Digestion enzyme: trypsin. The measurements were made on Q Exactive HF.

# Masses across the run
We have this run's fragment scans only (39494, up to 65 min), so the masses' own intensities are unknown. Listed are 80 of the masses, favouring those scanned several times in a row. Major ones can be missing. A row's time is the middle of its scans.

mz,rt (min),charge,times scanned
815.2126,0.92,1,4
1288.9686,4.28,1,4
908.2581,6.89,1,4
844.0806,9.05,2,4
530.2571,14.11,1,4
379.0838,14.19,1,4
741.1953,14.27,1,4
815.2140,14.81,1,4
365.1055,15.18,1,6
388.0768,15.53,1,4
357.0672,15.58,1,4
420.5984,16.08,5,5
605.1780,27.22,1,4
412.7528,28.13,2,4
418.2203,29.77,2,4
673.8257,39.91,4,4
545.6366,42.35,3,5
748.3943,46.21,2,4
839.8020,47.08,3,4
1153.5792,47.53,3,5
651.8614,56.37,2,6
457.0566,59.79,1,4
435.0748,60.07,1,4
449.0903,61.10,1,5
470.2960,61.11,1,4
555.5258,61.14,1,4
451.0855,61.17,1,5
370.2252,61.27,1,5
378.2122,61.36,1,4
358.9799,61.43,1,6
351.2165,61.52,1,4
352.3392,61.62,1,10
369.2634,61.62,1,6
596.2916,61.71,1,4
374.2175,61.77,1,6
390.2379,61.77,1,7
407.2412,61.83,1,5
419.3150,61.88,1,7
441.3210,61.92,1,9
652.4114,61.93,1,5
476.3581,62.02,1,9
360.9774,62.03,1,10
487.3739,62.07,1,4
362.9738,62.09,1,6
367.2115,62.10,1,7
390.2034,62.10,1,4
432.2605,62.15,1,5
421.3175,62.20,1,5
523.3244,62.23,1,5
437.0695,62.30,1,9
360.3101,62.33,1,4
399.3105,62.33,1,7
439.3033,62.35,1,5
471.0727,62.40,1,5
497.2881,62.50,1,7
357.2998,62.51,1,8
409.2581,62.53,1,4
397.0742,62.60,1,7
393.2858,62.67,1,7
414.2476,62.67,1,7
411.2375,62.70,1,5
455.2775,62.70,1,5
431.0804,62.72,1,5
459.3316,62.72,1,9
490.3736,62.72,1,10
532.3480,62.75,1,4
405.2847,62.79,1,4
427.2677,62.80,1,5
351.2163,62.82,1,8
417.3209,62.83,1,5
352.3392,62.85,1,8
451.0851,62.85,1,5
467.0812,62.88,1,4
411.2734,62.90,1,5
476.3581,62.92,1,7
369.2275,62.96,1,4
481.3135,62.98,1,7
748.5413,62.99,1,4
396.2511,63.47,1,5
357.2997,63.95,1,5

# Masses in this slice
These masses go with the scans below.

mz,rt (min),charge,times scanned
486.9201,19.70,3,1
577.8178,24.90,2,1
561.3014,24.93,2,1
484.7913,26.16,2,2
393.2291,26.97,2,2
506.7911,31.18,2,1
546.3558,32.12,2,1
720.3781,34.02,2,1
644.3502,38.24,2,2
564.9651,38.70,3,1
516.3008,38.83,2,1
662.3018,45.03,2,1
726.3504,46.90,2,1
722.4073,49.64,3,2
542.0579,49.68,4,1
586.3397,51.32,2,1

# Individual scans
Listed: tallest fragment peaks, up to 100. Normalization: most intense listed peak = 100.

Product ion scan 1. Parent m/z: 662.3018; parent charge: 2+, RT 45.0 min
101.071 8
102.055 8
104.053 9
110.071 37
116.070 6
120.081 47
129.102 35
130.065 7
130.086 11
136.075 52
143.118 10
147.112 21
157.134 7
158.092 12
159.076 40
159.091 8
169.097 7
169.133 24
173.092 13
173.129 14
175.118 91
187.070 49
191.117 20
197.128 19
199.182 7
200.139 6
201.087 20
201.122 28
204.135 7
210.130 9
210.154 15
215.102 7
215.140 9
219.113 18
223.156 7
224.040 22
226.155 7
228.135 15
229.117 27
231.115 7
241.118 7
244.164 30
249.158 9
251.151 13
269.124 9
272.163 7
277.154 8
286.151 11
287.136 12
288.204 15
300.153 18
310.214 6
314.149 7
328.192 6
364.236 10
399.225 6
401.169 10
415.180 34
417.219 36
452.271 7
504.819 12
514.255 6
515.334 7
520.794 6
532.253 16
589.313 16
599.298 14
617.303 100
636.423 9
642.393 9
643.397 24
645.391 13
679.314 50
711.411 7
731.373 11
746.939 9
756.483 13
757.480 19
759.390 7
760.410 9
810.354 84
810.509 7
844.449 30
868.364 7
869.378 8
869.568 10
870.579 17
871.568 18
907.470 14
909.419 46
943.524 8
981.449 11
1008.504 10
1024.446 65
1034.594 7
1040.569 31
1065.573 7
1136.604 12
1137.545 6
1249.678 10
What it could be:
1) DAIDVMFDNQR, very strong
Explained peaks: imm. Q (101.071), imm. M (104.053), imm. F (120.081), y1-NH3+ (158.092), a2+ (159.076), y1+ (175.118), b2+ (187.070), a3+ (272.163), y2-NH3+ (286.151), b3+ (300.153), AIDV internal (399.225), b4+ (415.180), y3+ (417.219), b5+ (514.255), y4+ (532.253), y5+ (679.314), y6+ (810.354), y7+ (909.419), y8+ (1024.446), y9+ (1137.545)

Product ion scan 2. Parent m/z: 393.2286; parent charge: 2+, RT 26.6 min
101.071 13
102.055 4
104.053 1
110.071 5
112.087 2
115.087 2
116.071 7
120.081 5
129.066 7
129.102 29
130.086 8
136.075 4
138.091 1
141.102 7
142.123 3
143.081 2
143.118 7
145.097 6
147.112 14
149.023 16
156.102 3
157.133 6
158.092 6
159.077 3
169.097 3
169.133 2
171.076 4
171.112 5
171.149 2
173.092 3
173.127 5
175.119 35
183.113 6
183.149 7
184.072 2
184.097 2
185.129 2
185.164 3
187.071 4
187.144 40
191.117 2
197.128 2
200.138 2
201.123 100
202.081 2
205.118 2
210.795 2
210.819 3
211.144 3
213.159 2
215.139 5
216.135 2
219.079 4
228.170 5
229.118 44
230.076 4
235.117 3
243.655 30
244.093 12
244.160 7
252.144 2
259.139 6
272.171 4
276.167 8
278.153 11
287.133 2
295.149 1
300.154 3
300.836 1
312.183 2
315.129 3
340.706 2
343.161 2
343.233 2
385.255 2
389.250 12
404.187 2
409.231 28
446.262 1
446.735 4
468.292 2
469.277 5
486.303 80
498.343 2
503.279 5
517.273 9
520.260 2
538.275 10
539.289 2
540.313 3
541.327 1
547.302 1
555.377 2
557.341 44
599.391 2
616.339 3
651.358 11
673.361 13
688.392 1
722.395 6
What it could be:
1) DLAPITR, moderate
Explained peaks: imm. R-NH3 (112.087), AP-CO internal (141.102), LA-CO internal (157.133), y1-NH3+ (158.092), AP internal (169.097), y1+ (175.119), PI-CO internal (183.149), LA internal (185.129), a2+ (201.123), PI internal (211.144), b2+ (229.118), y4++ (243.655), y2-NH3+ (259.139), y2+ (276.167), b3+ (300.154), y3+ (389.250), y4-H2O+ (468.292), y4-NH3+ (469.277), y4+ (486.303), y5-NH3+ (540.313), y5+ (557.341)
Probable second peptide in the scan: TLGADALEPHR (3+, m/z 393.88): b2+ (215.139), y3+ (409.231), y4+ (538.275), y5+ (651.358), y6+ (722.395)

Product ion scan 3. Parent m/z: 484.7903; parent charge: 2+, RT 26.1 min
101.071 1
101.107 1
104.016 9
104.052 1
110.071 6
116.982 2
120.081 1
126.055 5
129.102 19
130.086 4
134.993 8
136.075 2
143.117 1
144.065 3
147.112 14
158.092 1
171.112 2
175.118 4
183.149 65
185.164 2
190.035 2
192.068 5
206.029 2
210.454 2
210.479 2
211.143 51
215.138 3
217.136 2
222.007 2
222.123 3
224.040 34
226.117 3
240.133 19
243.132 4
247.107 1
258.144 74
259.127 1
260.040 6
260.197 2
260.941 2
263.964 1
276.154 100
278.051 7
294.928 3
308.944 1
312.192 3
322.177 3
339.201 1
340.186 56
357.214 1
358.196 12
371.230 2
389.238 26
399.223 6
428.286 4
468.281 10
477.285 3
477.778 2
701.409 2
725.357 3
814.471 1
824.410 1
What it could be: unknown

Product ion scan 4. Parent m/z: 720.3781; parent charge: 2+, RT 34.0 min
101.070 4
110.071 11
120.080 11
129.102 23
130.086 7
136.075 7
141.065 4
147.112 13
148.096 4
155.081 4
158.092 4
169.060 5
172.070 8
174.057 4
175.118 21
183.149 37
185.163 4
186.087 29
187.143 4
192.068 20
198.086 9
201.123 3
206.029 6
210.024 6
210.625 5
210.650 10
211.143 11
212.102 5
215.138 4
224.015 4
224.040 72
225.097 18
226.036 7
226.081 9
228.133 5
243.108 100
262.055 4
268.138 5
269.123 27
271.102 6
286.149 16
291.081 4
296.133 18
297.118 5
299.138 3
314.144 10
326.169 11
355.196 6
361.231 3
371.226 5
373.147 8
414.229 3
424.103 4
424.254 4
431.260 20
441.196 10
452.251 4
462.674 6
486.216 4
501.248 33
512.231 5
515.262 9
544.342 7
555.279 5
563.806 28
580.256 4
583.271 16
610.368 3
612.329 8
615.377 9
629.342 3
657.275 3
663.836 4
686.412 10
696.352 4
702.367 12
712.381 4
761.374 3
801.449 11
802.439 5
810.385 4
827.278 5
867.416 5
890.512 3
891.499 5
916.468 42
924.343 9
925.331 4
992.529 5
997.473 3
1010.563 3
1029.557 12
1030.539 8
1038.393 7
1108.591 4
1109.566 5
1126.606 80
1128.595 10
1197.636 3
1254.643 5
What it could be:
1) ANGAPIDDAAINGIK, very strong
Explained peaks: y1-H2O+ (129.102), y1-NH3+ (130.086), y1+ (147.112), a2+ (158.092), b2-NH3+ (169.060), NG internal (172.070), PI-CO internal (183.149), b2+ (186.087), PI internal (211.143), b3-H2O+ (225.097), b3-NH3+ (226.081), IN internal (228.133), b3+ (243.108), a4+ (286.149), b4-H2O+ (296.133), b4-NH3+ (297.118), b4+ (314.144), PID internal (326.169), y4-NH3+ (414.229), y4+ (431.260), PIDD internal (441.196), PIDDA internal (512.231), y5+ (544.342), y11++ (563.806), PIDDAA internal (583.271), y6+ (615.377), y7+ (686.412), y8+ (801.449), y9+ (916.468), y10+ (1029.557), y11-H2O+ (1108.591), y11-NH3+ (1109.566), y11+ (1126.606), y12+ (1197.636)

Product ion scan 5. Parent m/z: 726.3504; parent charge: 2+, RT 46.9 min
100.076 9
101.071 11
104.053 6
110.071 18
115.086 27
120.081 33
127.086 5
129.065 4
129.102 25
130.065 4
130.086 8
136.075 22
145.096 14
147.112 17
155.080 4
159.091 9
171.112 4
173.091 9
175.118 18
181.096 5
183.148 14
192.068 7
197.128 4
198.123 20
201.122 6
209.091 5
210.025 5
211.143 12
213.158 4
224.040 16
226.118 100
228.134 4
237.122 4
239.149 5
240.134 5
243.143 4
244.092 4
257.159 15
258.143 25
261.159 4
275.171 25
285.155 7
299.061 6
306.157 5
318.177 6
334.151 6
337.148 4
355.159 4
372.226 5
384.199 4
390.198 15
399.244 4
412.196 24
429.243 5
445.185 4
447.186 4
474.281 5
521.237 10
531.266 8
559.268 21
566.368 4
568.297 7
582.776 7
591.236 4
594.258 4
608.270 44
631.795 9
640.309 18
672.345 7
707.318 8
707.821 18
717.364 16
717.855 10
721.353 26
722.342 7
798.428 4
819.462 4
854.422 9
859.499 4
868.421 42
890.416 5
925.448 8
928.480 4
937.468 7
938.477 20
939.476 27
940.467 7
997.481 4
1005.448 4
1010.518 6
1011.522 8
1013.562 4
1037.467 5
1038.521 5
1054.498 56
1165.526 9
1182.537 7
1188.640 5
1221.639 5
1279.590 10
What it could be:
1) ATPQWFISMDQK, very strong
Explained peaks: imm. Q (101.071), imm. M (104.053), imm. F (120.081), y1-H2O+ (129.102), y1-NH3+ (130.086), a2+ (145.096), y1+ (147.112), b2-H2O+ (155.080), imm. W (159.091), b2+ (173.091), y2-H2O+ (257.159), y2-NH3+ (258.143), y2+ (275.171), y3+ (390.198), PQW internal (412.196), y4+ (521.237), PQWF internal (559.268), y9-H2O++ (582.776), y5+ (608.270), y10-NH3++ (631.795), y10++ (640.309), PQWFI internal (672.345), y6+ (721.353), y7+ (868.421), y8-NH3+ (1037.467), y8+ (1054.498), y9-NH3+ (1165.526)

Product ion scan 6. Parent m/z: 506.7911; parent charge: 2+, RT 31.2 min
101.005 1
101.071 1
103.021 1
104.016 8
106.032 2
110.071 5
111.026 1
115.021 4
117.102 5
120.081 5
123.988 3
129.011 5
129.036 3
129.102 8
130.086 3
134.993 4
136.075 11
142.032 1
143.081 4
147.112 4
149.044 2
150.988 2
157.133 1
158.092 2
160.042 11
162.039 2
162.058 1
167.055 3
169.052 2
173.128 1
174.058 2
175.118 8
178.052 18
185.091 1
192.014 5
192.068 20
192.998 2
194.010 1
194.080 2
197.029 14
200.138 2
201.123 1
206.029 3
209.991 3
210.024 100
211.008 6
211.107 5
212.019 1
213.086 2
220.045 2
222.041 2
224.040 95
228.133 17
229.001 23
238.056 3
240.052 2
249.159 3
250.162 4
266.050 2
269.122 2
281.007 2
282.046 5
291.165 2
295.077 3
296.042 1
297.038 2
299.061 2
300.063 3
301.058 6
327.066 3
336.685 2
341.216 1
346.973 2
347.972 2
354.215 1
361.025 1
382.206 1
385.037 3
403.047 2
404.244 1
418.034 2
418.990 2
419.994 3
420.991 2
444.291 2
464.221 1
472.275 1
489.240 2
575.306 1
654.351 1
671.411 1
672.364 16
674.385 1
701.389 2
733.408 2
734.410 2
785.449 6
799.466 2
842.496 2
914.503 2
What it could be:
1) VQLPGNLGSK, strong
Explained peaks: imm. Q (101.071), y1-H2O+ (129.102), y1-NH3+ (130.086), y1+ (147.112), a2+ (200.138), b2-NH3+ (211.107), b2+ (228.133), y3+ (291.165), y7++ (336.685), b3+ (341.216), y4+ (404.244), y6+ (575.306), y7-H2O+ (654.351), y7+ (672.364), y8+ (785.449)

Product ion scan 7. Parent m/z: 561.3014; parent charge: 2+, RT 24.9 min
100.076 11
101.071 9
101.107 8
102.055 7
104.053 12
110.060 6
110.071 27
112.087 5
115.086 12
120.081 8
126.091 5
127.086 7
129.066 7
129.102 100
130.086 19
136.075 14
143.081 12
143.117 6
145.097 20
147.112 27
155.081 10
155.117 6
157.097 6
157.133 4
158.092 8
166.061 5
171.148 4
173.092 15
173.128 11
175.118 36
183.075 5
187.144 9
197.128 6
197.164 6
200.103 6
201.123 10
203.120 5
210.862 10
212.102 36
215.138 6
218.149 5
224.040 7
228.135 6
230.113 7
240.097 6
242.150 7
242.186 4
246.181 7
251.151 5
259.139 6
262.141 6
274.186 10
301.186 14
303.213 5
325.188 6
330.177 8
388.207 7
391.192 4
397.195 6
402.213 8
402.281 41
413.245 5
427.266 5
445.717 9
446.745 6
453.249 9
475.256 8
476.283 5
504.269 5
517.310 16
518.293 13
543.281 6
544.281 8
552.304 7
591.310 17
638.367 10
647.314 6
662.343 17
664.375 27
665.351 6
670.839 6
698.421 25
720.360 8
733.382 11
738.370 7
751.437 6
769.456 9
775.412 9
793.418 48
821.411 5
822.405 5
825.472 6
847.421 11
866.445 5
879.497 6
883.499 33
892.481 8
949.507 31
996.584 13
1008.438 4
What it could be:
1) ATGVEFDVRK, very strong
Explained peaks: imm. K (101.107), imm. E (102.055), imm. R-NH3 (112.087), imm. F (120.081), y1-H2O+ (129.102), y1-NH3+ (130.086), a2+ (145.097), y1+ (147.112), b2-H2O+ (155.081), b2+ (173.092), b3-H2O+ (212.102), b3+ (230.113), y2+ (303.213), y6-H2O++ (388.207), y3+ (402.281), y7++ (446.745), y8++ (475.256), y4+ (517.310), y5+ (664.375), y6-H2O+ (775.412), y6+ (793.418), y7+ (892.481), y8+ (949.507)

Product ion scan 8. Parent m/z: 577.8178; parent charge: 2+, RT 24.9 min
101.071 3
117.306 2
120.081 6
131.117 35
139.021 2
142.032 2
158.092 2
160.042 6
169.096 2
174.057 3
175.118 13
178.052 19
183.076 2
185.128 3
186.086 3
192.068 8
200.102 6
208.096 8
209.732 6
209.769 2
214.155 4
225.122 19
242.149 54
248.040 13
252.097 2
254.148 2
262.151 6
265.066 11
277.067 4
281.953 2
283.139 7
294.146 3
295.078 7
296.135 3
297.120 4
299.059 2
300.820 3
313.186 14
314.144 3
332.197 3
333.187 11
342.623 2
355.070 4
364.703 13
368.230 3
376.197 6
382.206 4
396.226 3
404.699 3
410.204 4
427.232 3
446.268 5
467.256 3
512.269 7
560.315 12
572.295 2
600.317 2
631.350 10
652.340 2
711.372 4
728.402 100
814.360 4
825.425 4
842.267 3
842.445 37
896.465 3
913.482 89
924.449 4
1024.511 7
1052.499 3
What it could be:
1) LQANPANIASR, very strong
Explained peaks: imm. Q (101.071), y1-NH3+ (158.092), PA internal (169.096), y1+ (175.118), IA internal (185.128), AN internal (186.086), QA internal (200.102), a2+ (214.155), b2-NH3+ (225.122), b2+ (242.149), y2+ (262.151), ANP internal (283.139), b3+ (313.186), QAN internal (314.144), y3+ (333.187), y7++ (364.703), b4-NH3+ (410.204), b4+ (427.232), y4+ (446.268), PANIA internal (467.256), y10-H2O++ (512.269), y5+ (560.315), y6+ (631.350), y7-NH3+ (711.372), y7+ (728.402), y8-NH3+ (825.425), y8+ (842.445), y9+ (913.482), y10-NH3+ (1024.511)

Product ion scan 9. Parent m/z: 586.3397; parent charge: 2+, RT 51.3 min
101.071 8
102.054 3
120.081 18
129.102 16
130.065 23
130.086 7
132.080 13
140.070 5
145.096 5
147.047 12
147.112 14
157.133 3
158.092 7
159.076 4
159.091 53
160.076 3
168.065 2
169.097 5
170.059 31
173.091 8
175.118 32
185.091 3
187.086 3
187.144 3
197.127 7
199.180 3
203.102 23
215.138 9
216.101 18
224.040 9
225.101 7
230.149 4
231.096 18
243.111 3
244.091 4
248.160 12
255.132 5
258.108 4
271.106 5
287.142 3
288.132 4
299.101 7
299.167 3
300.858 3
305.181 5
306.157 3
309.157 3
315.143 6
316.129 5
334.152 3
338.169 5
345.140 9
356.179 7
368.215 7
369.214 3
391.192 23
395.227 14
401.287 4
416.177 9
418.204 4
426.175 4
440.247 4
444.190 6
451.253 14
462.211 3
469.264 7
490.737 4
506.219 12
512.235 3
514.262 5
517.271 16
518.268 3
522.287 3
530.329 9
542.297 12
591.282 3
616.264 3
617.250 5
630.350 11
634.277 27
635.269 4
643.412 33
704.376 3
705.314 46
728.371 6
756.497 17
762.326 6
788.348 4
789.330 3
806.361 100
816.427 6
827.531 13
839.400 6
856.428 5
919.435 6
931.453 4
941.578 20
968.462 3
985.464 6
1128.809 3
What it could be:
1) TENAIIELLR, very strong
Explained peaks: imm. E (102.054), y1-NH3+ (158.092), y1+ (175.118), a2+ (203.102), b2+ (231.096), b3+ (345.140), y3+ (401.287), b4+ (416.177), b5-NH3+ (512.235), y4+ (530.329), y5+ (643.412), y6+ (756.497), y7+ (827.531), y8+ (941.578)

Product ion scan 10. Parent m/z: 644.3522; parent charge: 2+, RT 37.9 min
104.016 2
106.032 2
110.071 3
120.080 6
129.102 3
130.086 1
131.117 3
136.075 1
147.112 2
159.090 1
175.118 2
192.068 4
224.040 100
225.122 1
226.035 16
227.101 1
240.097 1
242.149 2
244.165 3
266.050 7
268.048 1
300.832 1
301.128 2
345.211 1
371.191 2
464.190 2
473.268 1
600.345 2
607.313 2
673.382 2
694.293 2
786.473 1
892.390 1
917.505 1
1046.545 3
What it could be:
1) IQEMLSLGATPK, strong
Explained peaks: y1-H2O+ (129.102), y1-NH3+ (130.086), y1+ (147.112), b2-NH3+ (225.122), b2+ (242.149), y2+ (244.165), y3+ (345.211), b3+ (371.191), y5+ (473.268), y7+ (673.382), y8+ (786.473), y9+ (917.505), y10+ (1046.545)

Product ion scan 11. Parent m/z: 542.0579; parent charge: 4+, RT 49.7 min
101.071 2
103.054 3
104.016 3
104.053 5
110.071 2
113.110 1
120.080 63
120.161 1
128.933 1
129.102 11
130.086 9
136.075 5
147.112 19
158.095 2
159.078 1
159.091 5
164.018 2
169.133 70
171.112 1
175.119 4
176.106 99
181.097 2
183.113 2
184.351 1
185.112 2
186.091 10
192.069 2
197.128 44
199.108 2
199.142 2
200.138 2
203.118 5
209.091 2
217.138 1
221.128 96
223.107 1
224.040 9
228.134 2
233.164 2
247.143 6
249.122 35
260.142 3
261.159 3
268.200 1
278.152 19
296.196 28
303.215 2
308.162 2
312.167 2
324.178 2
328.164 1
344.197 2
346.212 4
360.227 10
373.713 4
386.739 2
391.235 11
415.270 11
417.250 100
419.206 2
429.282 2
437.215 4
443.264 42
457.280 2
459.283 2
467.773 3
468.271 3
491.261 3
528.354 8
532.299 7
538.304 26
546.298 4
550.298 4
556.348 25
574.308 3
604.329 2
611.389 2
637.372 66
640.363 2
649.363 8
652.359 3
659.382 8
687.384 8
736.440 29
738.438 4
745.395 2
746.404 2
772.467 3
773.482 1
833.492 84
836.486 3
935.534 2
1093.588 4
What it could be:
1) EVHAIVPVQVASYLLNEKR, strong
Explained peaks: imm. Q (101.071), imm. H (110.071), imm. Y (136.075), y1-NH3+ (158.095), y1+ (175.119), y2+ (303.215), b7++ (373.713), y6++ (386.739), b4-H2O+ (419.206), b4+ (437.215), y7++ (468.271), y9-H2O++ (538.304), y4+ (546.298), b5+ (550.298), b6+ (649.363), y11-NH3++ (652.359), y5+ (659.382), b14-NH3++ (745.395), y6+ (772.467), y7+ (935.534), y9+ (1093.588)
Probable second peptide in the scan: FTPVVFIMK (2+, m/z 541.31): y1+ (147.112), b2+ (249.122), y2+ (278.152), y3+ (391.235), y5+ (637.372), y6+ (736.440), y7+ (833.492)

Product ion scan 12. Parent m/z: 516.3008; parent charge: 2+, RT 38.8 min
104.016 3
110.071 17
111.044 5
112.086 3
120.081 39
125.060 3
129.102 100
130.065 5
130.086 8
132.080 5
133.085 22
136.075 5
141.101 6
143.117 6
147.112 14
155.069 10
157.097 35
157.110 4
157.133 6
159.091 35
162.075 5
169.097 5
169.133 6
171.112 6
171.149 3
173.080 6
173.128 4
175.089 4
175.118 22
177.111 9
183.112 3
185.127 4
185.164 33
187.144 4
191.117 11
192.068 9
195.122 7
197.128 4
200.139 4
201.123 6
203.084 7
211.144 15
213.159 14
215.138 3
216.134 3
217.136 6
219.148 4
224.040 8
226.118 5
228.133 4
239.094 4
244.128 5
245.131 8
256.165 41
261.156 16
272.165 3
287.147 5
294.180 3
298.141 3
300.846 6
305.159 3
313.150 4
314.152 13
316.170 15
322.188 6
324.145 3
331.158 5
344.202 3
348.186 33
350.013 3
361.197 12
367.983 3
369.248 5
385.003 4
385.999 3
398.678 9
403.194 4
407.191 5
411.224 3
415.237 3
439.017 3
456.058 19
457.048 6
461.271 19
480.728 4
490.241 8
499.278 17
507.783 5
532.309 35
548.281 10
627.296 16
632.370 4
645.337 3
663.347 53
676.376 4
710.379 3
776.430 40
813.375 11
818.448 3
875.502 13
What it could be:
1) GVVLMALSNK, very strong
Explained peaks: a2+ (129.102), y1-NH3+ (130.086), y1+ (147.112), b2+ (157.097), AL-CO internal (157.133), LS-CO internal (173.128), MA-CO internal (175.089), LS-H2O internal (183.112), AL internal (185.127), VL-CO internal (185.164), LS internal (201.123), MA internal (203.084), VL internal (213.159), LM-CO internal (217.136), y2-NH3+ (244.128), LM internal (245.131), b3+ (256.165), y2+ (261.156), LMA internal (316.170), y3-NH3+ (331.158), VLM internal (344.202), y3+ (348.186), b4+ (369.248), VLMA internal (415.237), y4+ (461.271), precursor-NH3++ (507.783), y5+ (532.309), y6-H2O+ (645.337), y6+ (663.347), y7+ (776.430), y8+ (875.502)

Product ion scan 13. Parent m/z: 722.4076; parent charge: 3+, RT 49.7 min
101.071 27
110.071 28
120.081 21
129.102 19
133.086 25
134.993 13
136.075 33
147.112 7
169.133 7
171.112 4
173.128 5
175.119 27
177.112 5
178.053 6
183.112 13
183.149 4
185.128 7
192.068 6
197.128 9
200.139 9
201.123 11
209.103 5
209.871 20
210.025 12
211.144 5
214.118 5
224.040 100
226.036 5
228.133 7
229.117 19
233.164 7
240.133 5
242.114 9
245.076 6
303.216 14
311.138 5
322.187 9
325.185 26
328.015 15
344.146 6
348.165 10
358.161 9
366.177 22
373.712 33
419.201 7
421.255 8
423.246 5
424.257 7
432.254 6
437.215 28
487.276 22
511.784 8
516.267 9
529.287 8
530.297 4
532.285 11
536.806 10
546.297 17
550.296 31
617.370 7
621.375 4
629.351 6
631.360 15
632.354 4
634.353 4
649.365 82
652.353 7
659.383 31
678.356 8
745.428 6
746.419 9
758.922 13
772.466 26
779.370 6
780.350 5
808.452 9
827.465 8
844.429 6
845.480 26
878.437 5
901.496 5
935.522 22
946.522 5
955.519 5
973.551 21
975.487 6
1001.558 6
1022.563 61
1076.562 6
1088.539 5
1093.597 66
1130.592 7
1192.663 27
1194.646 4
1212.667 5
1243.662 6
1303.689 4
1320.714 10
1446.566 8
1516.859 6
Same neutral mass as scan 11, in a different charge state and at about the same time. Shared peaks include scan 11's b7++, y1+, y2+, y4+, y5+, y6+, y7+ and y9+.
What it could be:
1) EVHAIVPVQVASYLLNEKR, very strong
Explained peaks: imm. Q (101.071), imm. H (110.071), imm. Y (136.075), VP-CO internal (169.133), VA internal (171.112), y1+ (175.119), AI internal (185.128), VP internal (197.128), VQ-CO internal (200.139), a2+ (201.123), HA internal (209.103), VQ internal (228.133), b2+ (229.117), y2+ (303.216), HAI internal (322.187), b6++ (325.185), b3-H2O+ (348.165), b3+ (366.177), b7++ (373.712), b4-H2O+ (419.201), VHAI internal (421.255), b8++ (423.246), VPVQ internal (424.257), y3+ (432.254), b4+ (437.215), b9++ (487.276), y8++ (511.784), b5-H2O+ (532.285), b10++ (536.806), y4+ (546.297), b5+ (550.296), b6-H2O+ (631.360), b6+ (649.365), y11-NH3++ (652.353), y5+ (659.383), b7+ (746.419), y13++ (758.922), y6+ (772.466), y14++ (808.452), b8-H2O+ (827.465), b8+ (845.480), y7+ (935.522), b9-H2O+ (955.519), b9+ (973.551), y8+ (1022.563), y9-NH3+ (1076.562), y9+ (1093.597), y10+ (1192.663), b12-H2O+ (1212.667), y11-NH3+ (1303.689), y11+ (1320.714), y13+ (1516.859)

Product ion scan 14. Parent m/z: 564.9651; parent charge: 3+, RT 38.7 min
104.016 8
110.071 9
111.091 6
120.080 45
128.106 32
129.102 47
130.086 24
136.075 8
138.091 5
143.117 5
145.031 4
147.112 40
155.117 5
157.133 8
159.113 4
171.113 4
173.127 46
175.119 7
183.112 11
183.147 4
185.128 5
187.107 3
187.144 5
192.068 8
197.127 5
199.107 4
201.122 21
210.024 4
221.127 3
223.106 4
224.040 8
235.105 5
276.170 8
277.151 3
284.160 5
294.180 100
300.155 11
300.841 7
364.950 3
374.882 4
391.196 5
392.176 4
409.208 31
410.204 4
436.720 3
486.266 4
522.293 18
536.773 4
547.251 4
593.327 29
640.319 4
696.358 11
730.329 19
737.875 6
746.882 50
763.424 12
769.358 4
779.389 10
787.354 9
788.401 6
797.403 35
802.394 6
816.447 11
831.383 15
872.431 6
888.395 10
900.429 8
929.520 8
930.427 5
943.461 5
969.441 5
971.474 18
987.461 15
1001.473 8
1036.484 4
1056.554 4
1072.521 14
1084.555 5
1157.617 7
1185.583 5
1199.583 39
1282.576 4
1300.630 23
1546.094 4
What it could be:
1) VTTIRDEDGLAIDFK, very strong
Explained peaks: imm. F (120.080), y1-H2O+ (129.102), y1-NH3+ (130.086), GL-CO internal (143.117), y1+ (147.112), LA-CO internal (157.133), GL internal (171.113), a2+ (173.127), b2-H2O+ (183.112), LA internal (185.128), b2+ (201.122), y2-H2O+ (276.170), y2-NH3+ (277.151), b3-H2O+ (284.160), y2+ (294.180), AID internal (300.155), y3-H2O+ (391.196), y3-NH3+ (392.176), y3+ (409.208), TIRD internal (486.266), y4+ (522.293), y5+ (593.327), y12++ (696.358), y13-H2O++ (737.875), y13++ (746.882), y7+ (763.424), y14-H2O++ (788.401), y14++ (797.403), b9+ (987.461)

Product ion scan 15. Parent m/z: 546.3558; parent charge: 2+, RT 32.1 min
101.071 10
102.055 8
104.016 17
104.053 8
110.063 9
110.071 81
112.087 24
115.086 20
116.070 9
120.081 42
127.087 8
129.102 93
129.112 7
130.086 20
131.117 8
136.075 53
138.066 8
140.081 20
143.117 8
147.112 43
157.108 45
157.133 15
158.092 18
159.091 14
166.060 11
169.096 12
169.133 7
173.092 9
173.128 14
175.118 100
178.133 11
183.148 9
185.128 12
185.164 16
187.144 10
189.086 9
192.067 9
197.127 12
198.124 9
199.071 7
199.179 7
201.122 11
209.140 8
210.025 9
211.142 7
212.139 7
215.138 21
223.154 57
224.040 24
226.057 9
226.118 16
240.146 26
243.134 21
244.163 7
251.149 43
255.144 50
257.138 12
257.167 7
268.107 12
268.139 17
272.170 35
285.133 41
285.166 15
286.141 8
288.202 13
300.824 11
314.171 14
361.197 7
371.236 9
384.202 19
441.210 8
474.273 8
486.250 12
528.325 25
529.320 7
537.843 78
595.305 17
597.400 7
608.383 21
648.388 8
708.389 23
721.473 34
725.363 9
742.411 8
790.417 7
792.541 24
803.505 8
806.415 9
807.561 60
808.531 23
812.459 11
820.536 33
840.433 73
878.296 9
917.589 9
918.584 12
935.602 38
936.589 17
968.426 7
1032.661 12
What it could be:
1) RQPLLLVPR, very strong
Explained peaks: imm. Q (101.071), imm. R-NH3 (112.087), a1+ (129.112), y1-H2O+ (157.108), y1-NH3+ (158.092), y1+ (175.118), y2-NH3+ (255.144), b2-NH3+ (268.139), y2+ (272.170), b2+ (285.166), y3+ (371.236), precursor-NH3++ (537.843), y5+ (597.400), b5+ (608.383), b6+ (721.473), a7+ (792.541), b7-NH3+ (803.505), b7+ (820.536), b8+ (917.589), y8-NH3+ (918.584), y8+ (935.602)

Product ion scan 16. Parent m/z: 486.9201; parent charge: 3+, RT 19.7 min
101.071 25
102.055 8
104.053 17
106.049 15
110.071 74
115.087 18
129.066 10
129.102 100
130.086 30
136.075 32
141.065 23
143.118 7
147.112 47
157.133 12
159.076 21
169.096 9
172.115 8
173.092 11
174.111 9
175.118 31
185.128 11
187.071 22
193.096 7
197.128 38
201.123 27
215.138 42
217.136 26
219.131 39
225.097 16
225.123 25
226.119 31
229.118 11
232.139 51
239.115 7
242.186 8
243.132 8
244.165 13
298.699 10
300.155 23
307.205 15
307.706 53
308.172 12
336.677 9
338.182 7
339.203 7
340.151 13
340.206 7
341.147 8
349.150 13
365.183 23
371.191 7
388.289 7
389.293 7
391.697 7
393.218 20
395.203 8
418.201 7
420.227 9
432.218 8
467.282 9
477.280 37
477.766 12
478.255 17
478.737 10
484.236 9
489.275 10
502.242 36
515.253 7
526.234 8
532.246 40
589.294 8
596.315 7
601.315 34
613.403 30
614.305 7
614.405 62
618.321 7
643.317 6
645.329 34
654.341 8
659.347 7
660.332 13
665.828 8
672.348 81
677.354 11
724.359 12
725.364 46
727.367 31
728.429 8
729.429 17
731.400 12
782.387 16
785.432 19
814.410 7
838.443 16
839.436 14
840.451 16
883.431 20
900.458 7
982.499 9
What it could be:
1) KGYQVTHLNADGR, very strong
Explained peaks: imm. Q (101.071), imm. H (110.071), imm. Y (136.075), b2-NH3+ (169.096), y1+ (175.118), y2+ (232.139), y7++ (391.697), y4+ (418.201), y5+ (532.246), b11++ (614.305), y6+ (645.329), b6-H2O+ (659.347), b6-NH3+ (660.332), y12++ (665.828), b6+ (677.354), y7+ (782.387), b7+ (814.410), y8+ (883.431), y9+ (982.499)

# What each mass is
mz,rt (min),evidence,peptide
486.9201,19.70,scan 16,KGYQVTHLNADGR
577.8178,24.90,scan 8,LQANPANIASR
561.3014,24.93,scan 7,ATGVEFDVRK
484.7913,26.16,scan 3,unassigned
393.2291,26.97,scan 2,DLAPITR (uncertain)
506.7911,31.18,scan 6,VQLPGNLGSK
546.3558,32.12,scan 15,RQPLLLVPR
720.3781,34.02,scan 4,ANGAPIDDAAINGIK
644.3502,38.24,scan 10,IQEMLSLGATPK
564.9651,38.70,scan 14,VTTIRDEDGLAIDFK
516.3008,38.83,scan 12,GVVLMALSNK
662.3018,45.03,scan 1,DAIDVMFDNQR
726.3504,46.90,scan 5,ATPQWFISMDQK
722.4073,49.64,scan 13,EVHAIVPVQVASYLLNEKR
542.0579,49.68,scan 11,EVHAIVPVQVASYLLNEKR
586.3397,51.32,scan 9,TENAIIELLR